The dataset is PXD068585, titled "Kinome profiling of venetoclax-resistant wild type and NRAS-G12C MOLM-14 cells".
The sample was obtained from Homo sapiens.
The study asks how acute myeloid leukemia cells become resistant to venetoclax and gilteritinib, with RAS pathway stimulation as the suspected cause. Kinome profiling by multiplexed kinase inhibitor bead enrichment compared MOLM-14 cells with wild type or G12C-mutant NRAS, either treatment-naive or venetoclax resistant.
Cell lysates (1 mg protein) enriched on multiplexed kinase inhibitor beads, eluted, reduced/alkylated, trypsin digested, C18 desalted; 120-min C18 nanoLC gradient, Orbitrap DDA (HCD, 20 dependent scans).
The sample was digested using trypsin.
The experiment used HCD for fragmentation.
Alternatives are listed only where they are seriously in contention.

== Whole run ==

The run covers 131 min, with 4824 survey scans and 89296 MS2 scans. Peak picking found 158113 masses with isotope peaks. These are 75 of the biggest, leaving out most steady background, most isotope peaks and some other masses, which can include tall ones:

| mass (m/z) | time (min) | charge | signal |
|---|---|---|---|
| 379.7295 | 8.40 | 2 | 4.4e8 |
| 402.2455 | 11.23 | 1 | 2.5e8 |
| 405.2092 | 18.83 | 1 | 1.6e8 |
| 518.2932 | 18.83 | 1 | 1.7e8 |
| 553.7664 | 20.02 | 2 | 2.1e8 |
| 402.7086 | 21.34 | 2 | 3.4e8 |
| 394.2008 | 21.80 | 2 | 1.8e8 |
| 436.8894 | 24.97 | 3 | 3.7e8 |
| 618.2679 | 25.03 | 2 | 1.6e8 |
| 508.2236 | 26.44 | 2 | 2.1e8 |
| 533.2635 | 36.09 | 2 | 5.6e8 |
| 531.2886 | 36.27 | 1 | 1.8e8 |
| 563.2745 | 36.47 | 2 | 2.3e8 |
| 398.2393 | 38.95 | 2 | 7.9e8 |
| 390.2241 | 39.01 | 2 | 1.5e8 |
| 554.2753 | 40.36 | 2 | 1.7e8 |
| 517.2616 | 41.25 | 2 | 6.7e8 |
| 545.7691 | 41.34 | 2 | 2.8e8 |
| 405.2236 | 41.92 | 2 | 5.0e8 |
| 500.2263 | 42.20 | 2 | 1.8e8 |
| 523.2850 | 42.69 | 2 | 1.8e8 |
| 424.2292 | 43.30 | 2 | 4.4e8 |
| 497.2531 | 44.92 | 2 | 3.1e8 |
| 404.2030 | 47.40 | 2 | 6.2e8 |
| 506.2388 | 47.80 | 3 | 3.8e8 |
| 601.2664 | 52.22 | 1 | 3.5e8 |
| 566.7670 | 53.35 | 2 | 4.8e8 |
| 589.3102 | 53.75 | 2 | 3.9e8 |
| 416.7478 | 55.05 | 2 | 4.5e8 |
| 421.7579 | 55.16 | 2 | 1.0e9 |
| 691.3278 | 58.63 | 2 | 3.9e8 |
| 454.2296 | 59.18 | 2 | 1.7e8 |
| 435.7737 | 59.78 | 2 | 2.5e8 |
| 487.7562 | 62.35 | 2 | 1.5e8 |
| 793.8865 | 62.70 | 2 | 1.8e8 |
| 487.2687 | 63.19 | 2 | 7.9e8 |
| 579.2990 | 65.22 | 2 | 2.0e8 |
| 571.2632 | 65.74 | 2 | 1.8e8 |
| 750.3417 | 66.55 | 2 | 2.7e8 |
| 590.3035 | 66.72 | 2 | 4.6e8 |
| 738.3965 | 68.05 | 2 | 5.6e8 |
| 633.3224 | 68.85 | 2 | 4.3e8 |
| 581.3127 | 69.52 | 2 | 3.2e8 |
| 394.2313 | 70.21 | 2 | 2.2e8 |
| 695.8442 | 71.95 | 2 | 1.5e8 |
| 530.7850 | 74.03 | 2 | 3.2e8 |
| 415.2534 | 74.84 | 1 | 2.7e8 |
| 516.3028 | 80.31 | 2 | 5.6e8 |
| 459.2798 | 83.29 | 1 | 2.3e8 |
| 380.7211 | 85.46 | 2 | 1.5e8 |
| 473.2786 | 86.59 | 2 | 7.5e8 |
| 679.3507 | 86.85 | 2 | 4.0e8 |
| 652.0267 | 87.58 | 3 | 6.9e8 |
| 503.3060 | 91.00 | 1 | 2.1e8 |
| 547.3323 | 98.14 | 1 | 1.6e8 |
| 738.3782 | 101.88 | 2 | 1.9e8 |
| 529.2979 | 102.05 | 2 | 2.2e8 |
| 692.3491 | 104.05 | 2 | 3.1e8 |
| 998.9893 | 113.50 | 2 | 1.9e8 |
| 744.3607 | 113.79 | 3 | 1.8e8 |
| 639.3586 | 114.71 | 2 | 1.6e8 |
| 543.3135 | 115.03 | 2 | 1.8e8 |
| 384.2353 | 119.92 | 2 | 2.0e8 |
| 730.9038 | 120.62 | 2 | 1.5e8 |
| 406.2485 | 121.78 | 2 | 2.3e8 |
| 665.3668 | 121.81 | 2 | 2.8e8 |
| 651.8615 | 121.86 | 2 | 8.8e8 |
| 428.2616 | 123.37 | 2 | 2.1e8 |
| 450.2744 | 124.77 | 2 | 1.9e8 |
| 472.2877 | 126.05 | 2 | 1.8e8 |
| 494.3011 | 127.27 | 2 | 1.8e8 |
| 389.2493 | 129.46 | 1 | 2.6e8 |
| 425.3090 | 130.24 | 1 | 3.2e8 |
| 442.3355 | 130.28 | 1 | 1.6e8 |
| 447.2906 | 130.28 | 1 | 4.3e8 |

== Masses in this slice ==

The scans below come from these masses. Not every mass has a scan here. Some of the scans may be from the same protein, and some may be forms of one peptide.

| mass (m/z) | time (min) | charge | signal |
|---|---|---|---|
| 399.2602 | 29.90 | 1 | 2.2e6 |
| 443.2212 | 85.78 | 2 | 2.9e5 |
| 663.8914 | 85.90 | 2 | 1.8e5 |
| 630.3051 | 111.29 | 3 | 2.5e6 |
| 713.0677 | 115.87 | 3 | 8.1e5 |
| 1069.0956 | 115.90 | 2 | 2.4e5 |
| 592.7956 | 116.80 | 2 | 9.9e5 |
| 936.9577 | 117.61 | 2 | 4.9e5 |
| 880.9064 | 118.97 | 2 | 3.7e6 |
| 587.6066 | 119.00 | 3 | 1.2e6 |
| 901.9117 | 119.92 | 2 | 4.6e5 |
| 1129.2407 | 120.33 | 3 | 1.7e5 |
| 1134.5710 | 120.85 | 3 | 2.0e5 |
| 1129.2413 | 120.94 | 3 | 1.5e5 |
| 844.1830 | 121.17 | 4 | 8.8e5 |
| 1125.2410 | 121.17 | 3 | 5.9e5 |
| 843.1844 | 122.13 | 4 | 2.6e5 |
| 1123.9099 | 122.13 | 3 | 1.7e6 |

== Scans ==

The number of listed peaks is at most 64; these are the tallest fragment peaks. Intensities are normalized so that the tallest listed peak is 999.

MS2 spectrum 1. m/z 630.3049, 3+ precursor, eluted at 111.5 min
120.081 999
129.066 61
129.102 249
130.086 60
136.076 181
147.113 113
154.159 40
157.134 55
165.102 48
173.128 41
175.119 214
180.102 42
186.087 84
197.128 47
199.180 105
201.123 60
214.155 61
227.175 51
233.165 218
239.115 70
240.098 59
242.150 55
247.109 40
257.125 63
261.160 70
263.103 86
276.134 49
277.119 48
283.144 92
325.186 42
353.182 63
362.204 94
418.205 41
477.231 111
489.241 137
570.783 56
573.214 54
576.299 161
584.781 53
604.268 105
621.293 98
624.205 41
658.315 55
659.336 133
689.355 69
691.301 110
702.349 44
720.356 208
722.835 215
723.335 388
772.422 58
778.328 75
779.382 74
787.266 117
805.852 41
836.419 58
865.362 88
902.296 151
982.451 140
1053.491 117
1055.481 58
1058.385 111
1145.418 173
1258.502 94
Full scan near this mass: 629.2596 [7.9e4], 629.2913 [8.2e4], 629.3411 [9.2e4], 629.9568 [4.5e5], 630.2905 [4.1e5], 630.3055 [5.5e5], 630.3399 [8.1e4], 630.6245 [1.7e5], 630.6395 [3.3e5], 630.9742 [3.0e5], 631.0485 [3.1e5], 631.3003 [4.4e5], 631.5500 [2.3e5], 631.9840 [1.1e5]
Fragment assignments: 147.113 [y1] | 362.204 [y3] | 477.231 [y4] | 576.299 [y5] | 723.335 [y6] | 836.419 [y7] | 621.293 [b5] | 720.356 [b6] | 982.451 [b8] | 1053.491 [b9] | 129.102 [y1-H2O] | 130.086 [y1-NH3] | 659.336 [y6-CH4SO] | 772.422 [y7-CH4SO] | 702.349 [b6-H2O] | 120.081 [immonium F]
Possible peptides:
1) KTDFEVFDALM[Oxidation]VDSQK: 99%
From: 5'-AMP-activated protein kinase subunit beta-1 (PRKAB1, Q9Y478)
Apparently also in the isolation window: FYDQLNHHIFELVSSSDANER (4+, m/z 631.05): 175.119 [y1] | 418.205 [y3] | 489.241 [y4] | 604.268 [y5] | 691.301 [y6] | 778.328 [y7] | 865.362 [y8]

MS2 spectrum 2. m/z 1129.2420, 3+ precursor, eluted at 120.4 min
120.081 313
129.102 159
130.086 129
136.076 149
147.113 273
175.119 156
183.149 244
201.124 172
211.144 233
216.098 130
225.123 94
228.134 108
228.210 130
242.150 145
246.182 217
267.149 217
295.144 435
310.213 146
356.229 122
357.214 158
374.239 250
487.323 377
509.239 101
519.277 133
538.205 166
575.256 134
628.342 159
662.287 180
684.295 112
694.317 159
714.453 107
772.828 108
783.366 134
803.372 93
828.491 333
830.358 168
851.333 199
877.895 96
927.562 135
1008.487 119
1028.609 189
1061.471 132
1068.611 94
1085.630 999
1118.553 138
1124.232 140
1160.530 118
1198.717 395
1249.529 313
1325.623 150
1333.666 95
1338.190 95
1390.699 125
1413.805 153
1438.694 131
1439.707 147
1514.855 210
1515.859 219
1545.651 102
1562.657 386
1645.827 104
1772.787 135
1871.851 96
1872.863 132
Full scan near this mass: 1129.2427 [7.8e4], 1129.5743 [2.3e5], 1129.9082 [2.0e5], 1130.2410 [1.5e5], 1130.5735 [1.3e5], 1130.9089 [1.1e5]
Fragment assignments: 147.113 [y1] | 246.182 [y2] | 374.239 [y3] | 487.323 [y4] | 714.453 [y6] | 828.491 [y7] | 927.562 [y8] | 1028.609 [y9] | 1085.630 [y10] | 1198.717 [y11] | 1413.805 [y13] | 1514.855 [y14] | 295.144 [b2] | 509.239 [b4] | 694.317 [b6] | 1249.529 [b10] | 1562.657 [b13] | 830.358 [b14²⁺] | 1772.787 [b15] | 1871.851 [b16] | 129.102 [y1-H2O] | 130.086 [y1-NH3] | 356.229 [y3-H2O] | 357.214 [y3-NH3] | 1068.611 [y10-NH3] | 1338.190 [y24-NH3²⁺] | 772.828 [b13-H2O²⁺] | 877.895 [b15-H2O²⁺] | 267.149 [a2] | 183.149 [int. PI-CO] | 201.124 [int. VT] | 211.144 [int. PI] | 216.098 [int. SQ] | 228.134 [int. NI] | 242.150 [int. QL] | 310.213 [int. PIV] | 120.081 [immonium F] | 1515.859 [y14 M+1] | 1872.863 [b16 M+1]
Possible peptides:
1) FFVDGQW[Oxidation]THDPSEPIVTSQLGTVNNIIQVK: 70%
From: 5'-AMP-activated protein kinase subunit beta-1 (PRKAB1, Q9Y478), if the peptide is right

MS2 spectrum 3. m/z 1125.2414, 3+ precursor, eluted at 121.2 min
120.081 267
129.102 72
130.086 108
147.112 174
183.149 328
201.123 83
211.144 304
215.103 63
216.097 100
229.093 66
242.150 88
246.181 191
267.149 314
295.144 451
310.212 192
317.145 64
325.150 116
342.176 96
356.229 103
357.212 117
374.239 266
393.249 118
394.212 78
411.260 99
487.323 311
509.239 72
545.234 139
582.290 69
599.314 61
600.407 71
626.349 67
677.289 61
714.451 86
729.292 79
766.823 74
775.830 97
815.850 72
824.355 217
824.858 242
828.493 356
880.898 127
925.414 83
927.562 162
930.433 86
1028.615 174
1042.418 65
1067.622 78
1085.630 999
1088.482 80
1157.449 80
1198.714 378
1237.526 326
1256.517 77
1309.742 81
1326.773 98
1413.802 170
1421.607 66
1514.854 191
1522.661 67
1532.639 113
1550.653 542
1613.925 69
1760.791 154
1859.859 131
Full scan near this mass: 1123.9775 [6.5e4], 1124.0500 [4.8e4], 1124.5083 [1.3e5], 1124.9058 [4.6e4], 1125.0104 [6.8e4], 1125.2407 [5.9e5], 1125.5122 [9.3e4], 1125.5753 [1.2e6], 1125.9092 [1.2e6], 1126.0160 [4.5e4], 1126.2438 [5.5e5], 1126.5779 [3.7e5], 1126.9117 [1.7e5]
Fragment assignments: 147.112 [y1] | 246.181 [y2] | 374.239 [y3] | 487.323 [y4] | 600.407 [y5] | 714.451 [y6] | 828.493 [y7] | 927.562 [y8] | 1028.615 [y9] | 1085.630 [y10] | 1198.714 [y11] | 1326.773 [y12] | 1413.802 [y13] | 1514.854 [y14] | 1613.925 [y15] | 295.144 [b2] | 394.212 [b3] | 509.239 [b4] | 1237.526 [b10] | 1421.607 [b12] | 1550.653 [b13] | 775.830 [b13²⁺] | 824.355 [b14²⁺] | 1760.791 [b15] | 880.898 [b15²⁺] | 1859.859 [b16] | 930.433 [b16²⁺] | 129.102 [y1-H2O] | 130.086 [y1-NH3] | 356.229 [y3-H2O] | 357.212 [y3-NH3] | 1067.622 [y10-H2O] | 1309.742 [y12-NH3] | 677.289 [b6-NH3] | 1532.639 [b13-H2O] | 766.823 [b13-H2O²⁺] | 815.850 [b14-NH3²⁺] | 267.149 [a2] | 1522.661 [a13] | 183.149 [int. PI-CO] | 201.123 [int. VT] | 211.144 [int. PI] | 215.103 [int. VD] | 216.097 [int. SQ] | 229.093 [int. NN] | 242.150 [int. QL] | 310.212 [int. PIV] | 317.145 [int. TSQ] | 342.176 [int. NNI] | 411.260 [int. PIVT] | 626.349 [int. PIVTSQ] | 120.081 [immonium F] | 824.858 [b14²⁺ M+1]
Possible peptides:
1) FFVDGQW[Trp->Kynurenin]THDPSEPIVTSQLGTVNNIIQVK: 85%
From: 5'-AMP-activated protein kinase subunit beta-1 (PRKAB1, Q9Y478)

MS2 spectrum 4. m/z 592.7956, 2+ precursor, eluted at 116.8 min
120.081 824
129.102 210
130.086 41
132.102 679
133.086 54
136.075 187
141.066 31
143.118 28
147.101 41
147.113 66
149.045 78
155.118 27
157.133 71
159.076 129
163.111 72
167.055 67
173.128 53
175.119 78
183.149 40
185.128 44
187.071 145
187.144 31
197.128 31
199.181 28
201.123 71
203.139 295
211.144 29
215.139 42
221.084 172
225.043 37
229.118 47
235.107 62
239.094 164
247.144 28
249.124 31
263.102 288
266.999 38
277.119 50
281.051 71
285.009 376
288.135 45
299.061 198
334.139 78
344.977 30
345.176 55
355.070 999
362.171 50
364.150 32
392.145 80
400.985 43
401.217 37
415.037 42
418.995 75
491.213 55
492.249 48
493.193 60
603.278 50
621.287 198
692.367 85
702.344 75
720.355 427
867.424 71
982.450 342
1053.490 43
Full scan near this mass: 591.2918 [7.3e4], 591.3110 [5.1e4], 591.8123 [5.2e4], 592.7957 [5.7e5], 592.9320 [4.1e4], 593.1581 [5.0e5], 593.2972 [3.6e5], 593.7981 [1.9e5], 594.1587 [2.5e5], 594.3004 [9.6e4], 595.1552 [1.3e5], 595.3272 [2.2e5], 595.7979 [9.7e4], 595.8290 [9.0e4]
Compared with scan 1, the neutral mass is about 704.32 Da lighter. The peaks in common include scan 1's b5, b6, b8 and b9. Moved by the same mass: scan 1's y7 to 132.102 (y1 here).
Fragment assignments: 132.102 [y1] | 203.139 [y2] | 345.176 [b3] | 492.249 [b4] | 621.287 [b5] | 720.355 [b6] | 867.424 [b7] | 982.450 [b8] | 1053.490 [b9] | 185.128 [y2-H2O] | 603.278 [b5-H2O] | 702.344 [b6-H2O] | 334.139 [int. FDA] | 362.171 [int. VFD] | 364.150 [int. TDF] | 392.145 [int. DFE] | 491.213 [int. DFEV] | 493.193 [int. TDFE] | 120.081 [immonium F]
Possible peptides:
1) KTDFEVFDAL: 99%
From: 5'-AMP-activated protein kinase subunit beta-1 (PRKAB1, Q9Y478)

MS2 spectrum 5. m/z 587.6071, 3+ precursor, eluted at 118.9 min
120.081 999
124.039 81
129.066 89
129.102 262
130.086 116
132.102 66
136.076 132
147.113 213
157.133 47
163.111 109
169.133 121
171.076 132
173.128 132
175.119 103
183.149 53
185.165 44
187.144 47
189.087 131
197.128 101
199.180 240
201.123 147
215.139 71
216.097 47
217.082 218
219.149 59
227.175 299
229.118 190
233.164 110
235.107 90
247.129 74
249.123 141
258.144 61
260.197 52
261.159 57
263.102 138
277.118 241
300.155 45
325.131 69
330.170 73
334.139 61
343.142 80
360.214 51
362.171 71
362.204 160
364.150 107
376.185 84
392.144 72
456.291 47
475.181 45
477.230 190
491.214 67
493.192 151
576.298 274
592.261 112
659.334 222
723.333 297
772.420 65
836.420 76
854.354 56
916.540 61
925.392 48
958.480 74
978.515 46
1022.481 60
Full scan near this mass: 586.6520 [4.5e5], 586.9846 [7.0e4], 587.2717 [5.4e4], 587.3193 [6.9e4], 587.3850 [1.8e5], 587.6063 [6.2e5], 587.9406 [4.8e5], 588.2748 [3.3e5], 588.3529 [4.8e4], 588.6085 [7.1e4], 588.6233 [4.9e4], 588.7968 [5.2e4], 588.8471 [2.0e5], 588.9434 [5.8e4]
Against scan 1, the neutral mass is about 128.09 Da lighter. Shared peaks include scan 1's y1, y3, y4, y5, y6 and y7. Shifted by that mass: that scan's b5 to 493.192 (b4 here), b6 to 592.261 (b5 here), b8 to 854.354 (b7 here), b9 to 925.392 (b8 here).
Fragment assignments: 147.113 [y1] | 362.204 [y3] | 477.230 [y4] | 576.298 [y5] | 723.333 [y6] | 362.171 [y6²⁺] | 836.420 [y7] | 1022.481 [y9] | 217.082 [b2] | 364.150 [b3] | 493.192 [b4] | 592.261 [b5] | 854.354 [b7] | 925.392 [b8] | 129.102 [y1-H2O] | 130.086 [y1-NH3] | 258.144 [y2-NH3] | 659.334 [y6-CH4SO] | 330.170 [y6-CH4SO²⁺] | 772.420 [y7-CH4SO] | 958.480 [y9-CH4SO] | 475.181 [b4-H2O] | 189.087 [a2] | 201.123 [int. EV-CO] | 216.097 [int. SQ] | 229.118 [int. EV] | 235.107 [int. DF-CO] | 249.123 [int. FE-CO] | 263.102 [int. DF] | 277.118 [int. FE] | 300.155 [int. DAL] | 334.139 [int. FDA] | 376.185 [int. FEV] | 392.144 [int. DFE] | 491.214 [int. DFEV] | 120.081 [immonium F]
Possible peptides:
1) TDFEVFDALM[Oxidation]VDSQK: 99%
From: 5'-AMP-activated protein kinase subunit beta-1 (PRKAB1, Q9Y478)

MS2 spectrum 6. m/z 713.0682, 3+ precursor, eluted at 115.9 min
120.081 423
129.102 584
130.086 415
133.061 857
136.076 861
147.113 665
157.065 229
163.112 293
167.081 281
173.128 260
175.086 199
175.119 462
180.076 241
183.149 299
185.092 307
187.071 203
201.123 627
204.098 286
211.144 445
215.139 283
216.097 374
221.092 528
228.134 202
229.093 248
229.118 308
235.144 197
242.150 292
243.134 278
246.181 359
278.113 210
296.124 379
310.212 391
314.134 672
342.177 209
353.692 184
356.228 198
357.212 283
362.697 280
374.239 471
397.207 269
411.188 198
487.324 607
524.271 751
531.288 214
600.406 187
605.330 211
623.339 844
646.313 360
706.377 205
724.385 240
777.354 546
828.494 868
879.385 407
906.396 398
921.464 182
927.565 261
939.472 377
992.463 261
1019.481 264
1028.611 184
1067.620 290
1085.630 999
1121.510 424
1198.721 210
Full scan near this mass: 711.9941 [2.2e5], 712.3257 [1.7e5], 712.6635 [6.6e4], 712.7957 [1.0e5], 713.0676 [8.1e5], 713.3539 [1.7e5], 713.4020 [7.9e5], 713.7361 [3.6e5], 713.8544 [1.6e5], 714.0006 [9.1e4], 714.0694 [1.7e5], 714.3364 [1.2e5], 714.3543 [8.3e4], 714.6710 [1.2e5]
Compared with scan 3, the neutral mass is about 1236.52 Da lighter. Shared peaks include that scan's y3, y4, y5, y7, y8, y9, y10 and y11. Shifted by that mass: scan 3's b12 to 185.092 (b2 here), b13 to 314.134 (b3 here), b15 to 524.271 (b5 here), b16 to 623.339 (b6 here).
Fragment assignments: 147.113 [y1] | 246.181 [y2] | 374.239 [y3] | 487.324 [y4] | 600.406 [y5] | 828.494 [y7] | 927.565 [y8] | 1028.611 [y9] | 1085.630 [y10] | 1198.721 [y11] | 185.092 [b2] | 314.134 [b3] | 411.188 [b4] | 524.271 [b5] | 623.339 [b6] | 724.385 [b7] | 939.472 [b9] | 129.102 [y1-H2O] | 130.086 [y1-NH3] | 356.228 [y3-H2O] | 357.212 [y3-NH3] | 1067.620 [y10-H2O] | 167.081 [b2-H2O] | 296.124 [b3-H2O] | 605.330 [b6-H2O] | 706.377 [b7-H2O] | 921.464 [b9-H2O] | 173.128 [int. VT-CO] | 183.149 [int. PI-CO] | 201.123 [int. VT] | 211.144 [int. PI] | 216.097 [int. SQ] | 228.134 [int. NI] | 229.093 [int. NN] | 242.150 [int. QL] | 310.212 [int. PIV] | 342.177 [int. NNI]
Possible peptides:
1) PSEPIVTSQLGTVNNIIQVK: 99%
From: 5'-AMP-activated protein kinase subunit beta-1 (PRKAB1, Q9Y478)

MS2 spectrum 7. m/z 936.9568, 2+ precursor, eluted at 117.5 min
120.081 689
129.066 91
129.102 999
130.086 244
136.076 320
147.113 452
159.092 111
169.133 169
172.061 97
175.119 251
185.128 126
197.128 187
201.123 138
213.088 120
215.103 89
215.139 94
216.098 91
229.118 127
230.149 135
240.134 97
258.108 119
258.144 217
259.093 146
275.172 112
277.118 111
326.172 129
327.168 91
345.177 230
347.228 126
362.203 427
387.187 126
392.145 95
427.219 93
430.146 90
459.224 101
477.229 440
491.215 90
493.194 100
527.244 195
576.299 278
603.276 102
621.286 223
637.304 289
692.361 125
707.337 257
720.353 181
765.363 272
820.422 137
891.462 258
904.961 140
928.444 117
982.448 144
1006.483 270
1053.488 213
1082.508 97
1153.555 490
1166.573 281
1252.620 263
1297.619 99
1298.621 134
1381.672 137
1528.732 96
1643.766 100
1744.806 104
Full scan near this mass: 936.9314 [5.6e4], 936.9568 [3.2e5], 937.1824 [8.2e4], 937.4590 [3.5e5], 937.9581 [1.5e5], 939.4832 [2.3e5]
Against scan 1, this peptide measures about 15.99 Da lighter. The peaks in common include that scan's b5, b6, b8, b9, y1, y3, y4 and y5. Moved by the same mass: scan 1's y6 to 707.337, y7 to 820.422.
Fragment assignments: 147.113 [y1] | 275.172 [y2] | 362.203 [y3] | 477.229 [y4] | 576.299 [y5] | 707.337 [y6] | 820.422 [y7] | 891.462 [y8] | 1006.483 [y9] | 1153.555 [y10] | 1252.620 [y11] | 1381.672 [y12] | 1528.732 [y13] | 1643.766 [y14] | 1744.806 [y15] | 230.149 [b2] | 345.177 [b3] | 621.286 [b5] | 720.353 [b6] | 982.448 [b8] | 1053.488 [b9] | 527.244 [b9²⁺] | 1166.573 [b10] | 1297.619 [b11] | 129.102 [y1-H2O] | 130.086 [y1-NH3] | 258.144 [y2-NH3] | 459.224 [y4-H2O] | 327.168 [b3-H2O] | 603.276 [b5-H2O] | 692.361 [a6] | 928.444 [prec-NH3²⁺] | 185.128 [int. AL] | 201.123 [int. EV-CO] | 215.103 [int. VD] | 216.098 [int. SQ] | 229.118 [int. EV] | 277.118 [int. FE] | 392.145 [int. DFE] | 491.215 [int. DFEV] | 493.194 [int. TDFE] | 120.081 [immonium F] | 1298.621 [b11 M+1]
Possible peptides:
1) KTDFEVFDALMVDSQK: 99%
From: 5'-AMP-activated protein kinase subunit beta-1 (PRKAB1, Q9Y478)

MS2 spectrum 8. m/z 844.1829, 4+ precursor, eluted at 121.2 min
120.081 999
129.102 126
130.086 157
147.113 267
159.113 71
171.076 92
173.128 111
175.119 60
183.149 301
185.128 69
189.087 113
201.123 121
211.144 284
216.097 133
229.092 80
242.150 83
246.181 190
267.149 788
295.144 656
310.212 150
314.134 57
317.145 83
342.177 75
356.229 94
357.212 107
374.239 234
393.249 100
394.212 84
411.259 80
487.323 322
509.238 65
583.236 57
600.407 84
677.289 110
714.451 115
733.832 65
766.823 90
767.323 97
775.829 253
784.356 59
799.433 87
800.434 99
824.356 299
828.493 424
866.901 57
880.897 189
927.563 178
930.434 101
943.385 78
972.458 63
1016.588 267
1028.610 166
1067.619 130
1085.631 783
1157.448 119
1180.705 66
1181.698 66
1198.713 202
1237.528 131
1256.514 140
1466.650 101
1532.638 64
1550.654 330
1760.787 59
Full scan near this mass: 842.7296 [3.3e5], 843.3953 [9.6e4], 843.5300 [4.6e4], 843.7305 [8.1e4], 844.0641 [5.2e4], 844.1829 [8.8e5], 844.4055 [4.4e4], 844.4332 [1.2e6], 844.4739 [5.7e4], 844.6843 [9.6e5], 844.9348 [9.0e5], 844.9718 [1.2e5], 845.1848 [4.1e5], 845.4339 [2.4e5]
Same neutral mass as scan 3, in a different charge state and at about the same time. The peaks in common include that scan's y4, y5, y6, y7, y8, y9, y10 and y11.
Fragment assignments: 147.113 [y1] | 246.181 [y2] | 374.239 [y3] | 487.323 [y4] | 600.407 [y5] | 714.451 [y6] | 828.493 [y7] | 927.563 [y8] | 1028.610 [y9] | 1085.631 [y10] | 1198.713 [y11] | 295.144 [b2] | 394.212 [b3] | 509.238 [b4] | 1237.528 [b10] | 1550.654 [b13] | 775.829 [b13²⁺] | 824.356 [b14²⁺] | 1760.787 [b15] | 880.897 [b15²⁺] | 930.434 [b16²⁺] | 129.102 [y1-H2O] | 130.086 [y1-NH3] | 356.229 [y3-H2O] | 357.212 [y3-NH3] | 1067.619 [y10-H2O] | 1180.705 [y11-H2O] | 1181.698 [y11-NH3] | 677.289 [b6-NH3] | 1532.638 [b13-H2O] | 766.823 [b13-H2O²⁺] | 767.323 [b13-NH3²⁺] | 267.149 [a2] | 171.076 [int. TS-H2O] | 173.128 [int. VT-CO] | 183.149 [int. PI-CO] | 189.087 [int. TS] | 201.123 [int. VT] | 211.144 [int. PI] | 216.097 [int. SQ] | 229.092 [int. NN] | 242.150 [int. QL] | 310.212 [int. PIV] | 314.134 [int. PSE] | 317.145 [int. TSQ] | 342.177 [int. NNI] | 411.259 [int. PIVT] | 120.081 [immonium F]
Possible peptides:
1) FFVDGQW[Trp->Kynurenin]THDPSEPIVTSQLGTVNNIIQVK: 85%
From: 5'-AMP-activated protein kinase subunit beta-1 (PRKAB1, Q9Y478)

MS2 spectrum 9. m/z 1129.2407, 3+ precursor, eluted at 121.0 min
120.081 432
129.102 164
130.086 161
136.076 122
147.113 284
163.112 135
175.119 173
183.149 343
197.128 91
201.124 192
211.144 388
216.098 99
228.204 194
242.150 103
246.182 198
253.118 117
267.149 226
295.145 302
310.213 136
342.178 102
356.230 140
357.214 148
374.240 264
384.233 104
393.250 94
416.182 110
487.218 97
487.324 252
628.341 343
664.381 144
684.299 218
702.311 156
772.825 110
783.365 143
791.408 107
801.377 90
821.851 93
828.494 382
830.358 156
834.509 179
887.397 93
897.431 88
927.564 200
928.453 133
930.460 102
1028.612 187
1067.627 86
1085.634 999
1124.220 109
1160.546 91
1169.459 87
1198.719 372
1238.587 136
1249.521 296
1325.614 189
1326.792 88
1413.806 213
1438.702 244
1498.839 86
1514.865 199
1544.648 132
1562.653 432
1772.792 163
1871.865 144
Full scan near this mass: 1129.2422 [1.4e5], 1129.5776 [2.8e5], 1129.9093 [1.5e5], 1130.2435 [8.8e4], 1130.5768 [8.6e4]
Relative to scan 8, the neutral mass is about 12.00 Da heavier. Recurring here: that scan's y2, y3, y4, y7, y8, y9, y10 and y11. Shifted by that mass, divided by the ion's charge: scan 8's b10 to 1249.521, b13 to 1562.653, b14²⁺ to 830.358, b15 to 1772.792.
Fragment assignments: 147.113 [y1] | 246.182 [y2] | 374.240 [y3] | 487.324 [y4] | 828.494 [y7] | 927.564 [y8] | 1028.612 [y9] | 1085.634 [y10] | 1198.719 [y11] | 1413.806 [y13] | 1514.865 [y14] | 295.145 [b2] | 1249.521 [b10] | 1562.653 [b13] | 830.358 [b14²⁺] | 1772.792 [b15] | 1871.865 [b16] | 129.102 [y1-H2O] | 130.086 [y1-NH3] | 356.230 [y3-H2O] | 357.214 [y3-NH3] | 1067.627 [y10-H2O] | 1544.648 [b13-H2O] | 772.825 [b13-H2O²⁺] | 821.851 [b14-NH3²⁺] | 267.149 [a2] | 183.149 [int. PI-CO] | 201.124 [int. VT] | 211.144 [int. PI] | 216.098 [int. SQ] | 242.150 [int. QL] | 310.213 [int. PIV] | 342.178 [int. NNI] | 120.081 [immonium F]
Possible peptides:
1) FFVDGQW[Oxidation]THDPSEPIVTSQLGTVNNIIQVK: 65%
From: 5'-AMP-activated protein kinase subunit beta-1 (PRKAB1, Q9Y478), if the peptide is right

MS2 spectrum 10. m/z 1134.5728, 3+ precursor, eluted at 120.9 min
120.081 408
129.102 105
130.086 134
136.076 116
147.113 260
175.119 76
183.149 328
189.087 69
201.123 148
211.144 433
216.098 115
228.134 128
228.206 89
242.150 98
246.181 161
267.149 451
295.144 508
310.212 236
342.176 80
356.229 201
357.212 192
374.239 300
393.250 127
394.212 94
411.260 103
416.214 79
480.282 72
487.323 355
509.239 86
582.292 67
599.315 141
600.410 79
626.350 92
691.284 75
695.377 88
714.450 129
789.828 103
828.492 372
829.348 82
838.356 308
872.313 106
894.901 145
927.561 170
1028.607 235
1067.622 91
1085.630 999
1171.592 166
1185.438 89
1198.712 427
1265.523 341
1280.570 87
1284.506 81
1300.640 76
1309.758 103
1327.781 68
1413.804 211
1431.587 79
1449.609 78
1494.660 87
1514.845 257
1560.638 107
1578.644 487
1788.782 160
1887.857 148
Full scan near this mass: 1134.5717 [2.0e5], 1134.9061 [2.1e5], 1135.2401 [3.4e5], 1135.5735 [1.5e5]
Against scan 8, this peptide measures about 27.99 Da heavier. The peaks in common include that scan's y4, y5, y6, y7, y8, y9, y10 and y11. Moved by the same mass, divided by the ion's charge: that scan's b10 to 1265.523, b13 to 1578.644, b13²⁺ to 789.828, b14²⁺ to 838.356, b15 to 1788.782.
Fragment assignments: 147.113 [y1] | 246.181 [y2] | 374.239 [y3] | 487.323 [y4] | 600.410 [y5] | 714.450 [y6] | 828.492 [y7] | 927.561 [y8] | 1028.607 [y9] | 1085.630 [y10] | 1198.712 [y11] | 1413.804 [y13] | 1514.845 [y14] | 295.144 [b2] | 394.212 [b3] | 509.239 [b4] | 1265.523 [b10] | 1449.609 [b12] | 1578.644 [b13] | 789.828 [b13²⁺] | 838.356 [b14²⁺] | 1788.782 [b15] | 894.901 [b15²⁺] | 1887.857 [b16] | 129.102 [y1-H2O] | 130.086 [y1-NH3] | 356.229 [y3-H2O] | 357.212 [y3-NH3] | 1067.622 [y10-H2O] | 1431.587 [b12-H2O] | 1560.638 [b13-H2O] | 829.348 [b14-H2O²⁺] | 267.149 [a2] | 183.149 [int. PI-CO] | 189.087 [int. TS] | 201.123 [int. VT] | 211.144 [int. PI] | 216.098 [int. SQ] | 228.134 [int. NI] | 242.150 [int. QL] | 310.212 [int. PIV] | 342.176 [int. NNI] | 411.260 [int. PIVT] | 416.214 [int. VTSQ] | 626.350 [int. PIVTSQ] | 120.081 [immonium F]
Possible peptides:
1) FFVDGQW[Dioxidation]THDPSEPIVTSQLGTVNNIIQVK: 80%
From: 5'-AMP-activated protein kinase subunit beta-1 (PRKAB1, Q9Y478), if the peptide is right

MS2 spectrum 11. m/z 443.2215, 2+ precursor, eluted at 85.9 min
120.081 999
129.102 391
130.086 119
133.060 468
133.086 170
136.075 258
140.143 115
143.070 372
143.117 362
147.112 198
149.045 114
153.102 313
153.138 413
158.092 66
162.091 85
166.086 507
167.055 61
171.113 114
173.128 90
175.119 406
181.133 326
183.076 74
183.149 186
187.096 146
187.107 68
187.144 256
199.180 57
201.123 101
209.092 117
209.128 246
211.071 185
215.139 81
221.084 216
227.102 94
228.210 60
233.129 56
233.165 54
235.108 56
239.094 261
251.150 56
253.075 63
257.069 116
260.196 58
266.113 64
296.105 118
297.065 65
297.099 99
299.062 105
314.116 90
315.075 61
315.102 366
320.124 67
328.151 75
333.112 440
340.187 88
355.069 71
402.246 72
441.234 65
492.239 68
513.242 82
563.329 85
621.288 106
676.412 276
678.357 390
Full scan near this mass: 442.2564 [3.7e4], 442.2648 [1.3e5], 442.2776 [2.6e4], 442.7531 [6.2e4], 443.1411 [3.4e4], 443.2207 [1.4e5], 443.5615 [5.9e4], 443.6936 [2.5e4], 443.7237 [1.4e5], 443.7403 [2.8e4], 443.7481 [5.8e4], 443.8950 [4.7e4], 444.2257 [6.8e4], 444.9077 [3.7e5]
Fragment assignments: 166.086 [y1] | 492.239 [b4] | 621.288 [b5] | 328.151 [b3-NH3] | 120.081 [immonium F]
Possible peptides:
1) KTDFEVF: 35%
From: 5'-AMP-activated protein kinase subunit beta-1 (PRKAB1, Q9Y478), if the peptide is right

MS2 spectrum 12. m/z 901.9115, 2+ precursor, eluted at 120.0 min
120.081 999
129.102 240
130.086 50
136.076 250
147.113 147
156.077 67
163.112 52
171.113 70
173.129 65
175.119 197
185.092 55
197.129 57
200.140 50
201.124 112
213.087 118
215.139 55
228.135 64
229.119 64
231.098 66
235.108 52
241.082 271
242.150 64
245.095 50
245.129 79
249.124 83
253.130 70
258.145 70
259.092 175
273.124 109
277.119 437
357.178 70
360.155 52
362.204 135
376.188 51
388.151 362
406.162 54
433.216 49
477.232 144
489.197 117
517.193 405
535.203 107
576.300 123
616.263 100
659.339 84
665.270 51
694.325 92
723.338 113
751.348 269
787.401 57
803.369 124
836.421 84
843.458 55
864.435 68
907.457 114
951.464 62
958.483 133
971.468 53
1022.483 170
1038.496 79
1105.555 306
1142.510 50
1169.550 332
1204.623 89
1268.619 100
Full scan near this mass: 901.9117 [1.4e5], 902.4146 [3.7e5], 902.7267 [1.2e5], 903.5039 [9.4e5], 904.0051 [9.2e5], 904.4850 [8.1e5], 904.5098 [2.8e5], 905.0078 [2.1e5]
Fragment assignments: 147.113 [y1] | 362.204 [y3] | 477.232 [y4] | 576.300 [y5] | 723.338 [y6] | 836.421 [y7] | 907.457 [y8] | 1022.483 [y9] | 1169.550 [y10] | 1268.619 [y11] | 259.092 [b2] | 406.162 [b3] | 535.203 [b4] | 129.102 [y1-H2O] | 130.086 [y1-NH3] | 258.145 [y2-NH3] | 659.339 [y6-CH4SO] | 843.458 [y8-CH4SO] | 958.483 [y9-CH4SO] | 1105.555 [y10-CH4SO] | 1204.623 [y11-CH4SO] | 241.082 [b2-H2O] | 388.151 [b3-H2O] | 517.193 [b4-H2O] | 616.263 [b5-H2O] | 231.098 [a2] | 201.124 [int. EV-CO] | 229.119 [int. EV] | 249.124 [int. FE-CO] | 277.119 [int. FE] | 376.188 [int. FEV] | 120.081 [immonium F]
Possible peptides:
1) [Acetyl]-TDFEVFDALM[Oxidation]VDSQK: 50%
From: 5'-AMP-activated protein kinase subunit beta-1 (PRKAB1, Q9Y478), if the peptide is right

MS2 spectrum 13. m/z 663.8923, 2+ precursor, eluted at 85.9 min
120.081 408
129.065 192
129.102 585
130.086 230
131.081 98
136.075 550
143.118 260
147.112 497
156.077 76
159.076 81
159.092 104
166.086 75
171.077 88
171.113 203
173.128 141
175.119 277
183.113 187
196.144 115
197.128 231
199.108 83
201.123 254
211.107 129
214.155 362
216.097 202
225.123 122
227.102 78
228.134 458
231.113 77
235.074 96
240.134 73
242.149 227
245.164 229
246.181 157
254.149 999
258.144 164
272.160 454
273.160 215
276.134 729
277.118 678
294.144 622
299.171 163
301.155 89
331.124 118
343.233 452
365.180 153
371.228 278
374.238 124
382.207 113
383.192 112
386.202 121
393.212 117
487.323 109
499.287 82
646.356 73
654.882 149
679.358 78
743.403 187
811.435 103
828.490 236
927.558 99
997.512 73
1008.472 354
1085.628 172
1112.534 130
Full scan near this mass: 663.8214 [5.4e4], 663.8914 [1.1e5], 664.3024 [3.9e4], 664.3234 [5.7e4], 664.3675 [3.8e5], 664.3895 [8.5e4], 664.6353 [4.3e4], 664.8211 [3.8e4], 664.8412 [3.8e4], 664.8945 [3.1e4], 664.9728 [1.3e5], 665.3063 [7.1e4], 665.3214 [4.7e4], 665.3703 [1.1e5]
Compared with scan 6, this peptide measures about 810.41 Da lighter. The peaks in common include that scan's y1, y2, y3, y4, y7, y8 and y10.
Fragment assignments: 147.112 [y1] | 246.181 [y2] | 374.238 [y3] | 487.323 [y4] | 828.490 [y7] | 927.558 [y8] | 1085.628 [y10] | 242.149 [b2] | 299.171 [b3] | 499.287 [b5] | 129.102 [y1-H2O] | 130.086 [y1-NH3] | 225.123 [b2-NH3] | 382.207 [b4-H2O] | 383.192 [b4-NH3] | 214.155 [a2] | 654.882 [prec-H2O²⁺] | 240.134 [int. GTV-H2O] | 254.149 [int. LGT-H2O] | 258.144 [int. GTV] | 272.160 [int. LGT] | 371.228 [int. LGTV]
Possible peptides:
1) QLGTVNNIIQVK: 99%
From: 5'-AMP-activated protein kinase subunit beta-1 (PRKAB1, Q9Y478)

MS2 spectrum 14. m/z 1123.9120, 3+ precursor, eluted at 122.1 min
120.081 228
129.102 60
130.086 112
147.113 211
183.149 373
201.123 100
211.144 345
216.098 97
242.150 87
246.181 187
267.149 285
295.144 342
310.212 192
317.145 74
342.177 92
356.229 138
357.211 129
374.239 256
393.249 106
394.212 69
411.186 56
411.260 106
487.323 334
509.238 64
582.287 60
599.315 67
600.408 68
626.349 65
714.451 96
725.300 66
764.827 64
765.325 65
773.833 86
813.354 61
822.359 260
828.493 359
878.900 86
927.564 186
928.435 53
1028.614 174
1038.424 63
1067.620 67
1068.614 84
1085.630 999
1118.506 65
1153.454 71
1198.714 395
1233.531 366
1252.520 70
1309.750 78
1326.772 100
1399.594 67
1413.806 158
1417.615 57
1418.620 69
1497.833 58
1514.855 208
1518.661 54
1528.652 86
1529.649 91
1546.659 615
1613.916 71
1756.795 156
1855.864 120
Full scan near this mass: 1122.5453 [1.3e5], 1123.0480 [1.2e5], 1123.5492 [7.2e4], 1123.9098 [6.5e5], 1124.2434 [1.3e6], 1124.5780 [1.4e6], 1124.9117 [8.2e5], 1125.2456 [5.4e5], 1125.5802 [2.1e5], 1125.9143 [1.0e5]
Against scan 3, this peptide measures about 3.99 Da lighter. Recurring here: scan 3's y8, y9, y10, y11, y12, y13, y14 and y15. Shifted by that mass, divided by the ion's charge: that scan's b10 to 1233.531, b12 to 1417.615, b13 to 1546.659, b13²⁺ to 773.833, b14²⁺ to 822.359.
Fragment assignments: 147.113 [y1] | 246.181 [y2] | 374.239 [y3] | 487.323 [y4] | 600.408 [y5] | 714.451 [y6] | 828.493 [y7] | 927.564 [y8] | 1028.614 [y9] | 1085.630 [y10] | 1198.714 [y11] | 1326.772 [y12] | 1413.806 [y13] | 1514.855 [y14] | 1613.916 [y15] | 295.144 [b2] | 394.212 [b3] | 509.238 [b4] | 1118.506 [b9] | 1233.531 [b10] | 1417.615 [b12] | 1546.659 [b13] | 773.833 [b13²⁺] | 822.359 [b14²⁺] | 1756.795 [b15] | 878.900 [b15²⁺] | 1855.864 [b16] | 928.435 [b16²⁺] | 129.102 [y1-H2O] | 130.086 [y1-NH3] | 356.229 [y3-H2O] | 357.211 [y3-NH3] | 1067.620 [y10-H2O] | 1068.614 [y10-NH3] | 1309.750 [y12-NH3] | 1497.833 [y14-NH3] | 1399.594 [b12-H2O] | 1528.652 [b13-H2O] | 764.827 [b13-H2O²⁺] | 765.325 [b13-NH3²⁺] | 813.354 [b14-H2O²⁺] | 267.149 [a2] | 1518.661 [a13] | 183.149 [int. PI-CO] | 201.123 [int. VT] | 211.144 [int. PI] | 216.098 [int. SQ] | 242.150 [int. QL] | 310.212 [int. PIV] | 317.145 [int. TSQ] | 342.177 [int. NNI] | 411.186 [int. PSEP] | 411.260 [int. PIVT] | 626.349 [int. PIVTSQ] | 120.081 [immonium F] | 1418.620 [b12 M+1] | 1529.649 [b13-H2O M+1]
Possible peptides:
1) FFVDGQWTHDPSEPIVTSQLGTVNNIIQVK: 99%
From: 5'-AMP-activated protein kinase subunit beta-1 (PRKAB1, Q9Y478)

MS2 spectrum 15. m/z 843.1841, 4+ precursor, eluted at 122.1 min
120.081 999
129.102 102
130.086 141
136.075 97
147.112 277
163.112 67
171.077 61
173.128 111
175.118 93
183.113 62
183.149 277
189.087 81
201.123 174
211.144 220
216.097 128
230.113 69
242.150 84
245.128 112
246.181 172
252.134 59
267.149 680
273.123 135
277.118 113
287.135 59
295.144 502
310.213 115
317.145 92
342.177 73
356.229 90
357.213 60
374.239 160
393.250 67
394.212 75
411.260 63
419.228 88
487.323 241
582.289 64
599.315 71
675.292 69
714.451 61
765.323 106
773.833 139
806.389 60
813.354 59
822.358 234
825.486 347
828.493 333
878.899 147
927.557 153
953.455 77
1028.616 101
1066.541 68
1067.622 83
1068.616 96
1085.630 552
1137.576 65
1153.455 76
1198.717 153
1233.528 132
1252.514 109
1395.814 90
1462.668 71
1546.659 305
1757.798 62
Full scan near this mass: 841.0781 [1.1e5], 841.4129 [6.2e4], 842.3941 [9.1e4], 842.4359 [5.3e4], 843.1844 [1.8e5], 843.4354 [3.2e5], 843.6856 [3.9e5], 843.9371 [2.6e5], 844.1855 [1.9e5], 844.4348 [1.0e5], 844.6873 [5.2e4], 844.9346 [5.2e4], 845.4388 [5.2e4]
Same neutral mass as scan 14, at another charge and at about the same time. The peaks in common include scan 14's y3, y4, y6, y7, y8, y9, y10 and y11.
Fragment assignments: 147.112 [y1] | 246.181 [y2] | 374.239 [y3] | 487.323 [y4] | 714.451 [y6] | 828.493 [y7] | 927.557 [y8] | 1028.616 [y9] | 1085.630 [y10] | 1198.717 [y11] | 295.144 [b2] | 394.212 [b3] | 1233.528 [b10] | 1546.659 [b13] | 773.833 [b13²⁺] | 822.358 [b14²⁺] | 878.899 [b15²⁺] | 129.102 [y1-H2O] | 130.086 [y1-NH3] | 356.229 [y3-H2O] | 357.213 [y3-NH3] | 1067.622 [y10-H2O] | 765.323 [b13-NH3²⁺] | 813.354 [b14-H2O²⁺] | 267.149 [a2] | 171.077 [int. TS-H2O] | 173.128 [int. VT-CO] | 183.113 [int. VT-H2O] | 183.149 [int. PI-CO] | 189.087 [int. TS] | 201.123 [int. VT] | 211.144 [int. PI] | 216.097 [int. SQ] | 242.150 [int. QL] | 310.213 [int. PIV] | 317.145 [int. TSQ] | 342.177 [int. NNI] | 411.260 [int. PIVT] | 120.081 [immonium F] | 1068.616 [y10-H2O M+1]
Possible peptides:
1) FFVDGQWTHDPSEPIVTSQLGTVNNIIQVK: 99%
From: 5'-AMP-activated protein kinase subunit beta-1 (PRKAB1, Q9Y478)

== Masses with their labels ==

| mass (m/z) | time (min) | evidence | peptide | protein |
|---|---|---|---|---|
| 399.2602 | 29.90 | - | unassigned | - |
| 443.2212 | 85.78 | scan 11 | KTDFEVF (only a guess) | PRKAB1, if the peptide is right |
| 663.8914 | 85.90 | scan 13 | QLGTVNNIIQVK | PRKAB1 |
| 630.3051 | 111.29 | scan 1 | KTDFEVFDALM[Oxidation]VDSQK | PRKAB1 |
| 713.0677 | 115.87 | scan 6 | PSEPIVTSQLGTVNNIIQVK | PRKAB1 |
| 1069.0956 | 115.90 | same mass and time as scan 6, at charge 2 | PSEPIVTSQLGTVNNIIQVK | PRKAB1 |
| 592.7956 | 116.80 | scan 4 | KTDFEVFDAL | PRKAB1 |
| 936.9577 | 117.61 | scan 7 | KTDFEVFDALMVDSQK | PRKAB1 |
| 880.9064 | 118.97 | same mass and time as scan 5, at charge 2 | TDFEVFDALM[Oxidation]VDSQK | PRKAB1 |
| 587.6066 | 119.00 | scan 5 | TDFEVFDALM[Oxidation]VDSQK | PRKAB1 |
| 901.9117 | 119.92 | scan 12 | [Acetyl]-TDFEVFDALM[Oxidation]VDSQK (only a guess) | PRKAB1, if the peptide is right |
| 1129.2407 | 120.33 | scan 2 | FFVDGQW[Oxidation]THDPSEPIVTSQLGTVNNIIQVK (uncertain) | PRKAB1, if the peptide is right |
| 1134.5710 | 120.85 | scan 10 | FFVDGQW[Dioxidation]THDPSEPIVTSQLGTVNNIIQVK (uncertain) | PRKAB1, if the peptide is right |
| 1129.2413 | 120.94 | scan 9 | FFVDGQW[Oxidation]THDPSEPIVTSQLGTVNNIIQVK (uncertain) | PRKAB1, if the peptide is right |
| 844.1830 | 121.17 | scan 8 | FFVDGQW[Trp->Kynurenin]THDPSEPIVTSQLGTVNNIIQVK | PRKAB1 |
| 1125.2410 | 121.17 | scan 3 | FFVDGQW[Trp->Kynurenin]THDPSEPIVTSQLGTVNNIIQVK | PRKAB1 |
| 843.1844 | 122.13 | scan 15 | FFVDGQWTHDPSEPIVTSQLGTVNNIIQVK | PRKAB1 |
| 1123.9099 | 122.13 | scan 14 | FFVDGQWTHDPSEPIVTSQLGTVNNIIQVK | PRKAB1 |

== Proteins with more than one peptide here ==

- Scans 1, 3, 4, 5, 6, 7, 8, 13, 14 and 15: 6 peptides of 5'-AMP-activated protein kinase subunit beta-1 (PRKAB1, Q9Y478). These scans cover residues 127-172 of its 270 residues. Scans 2, 9, 10, 11 and 12 may belong here too.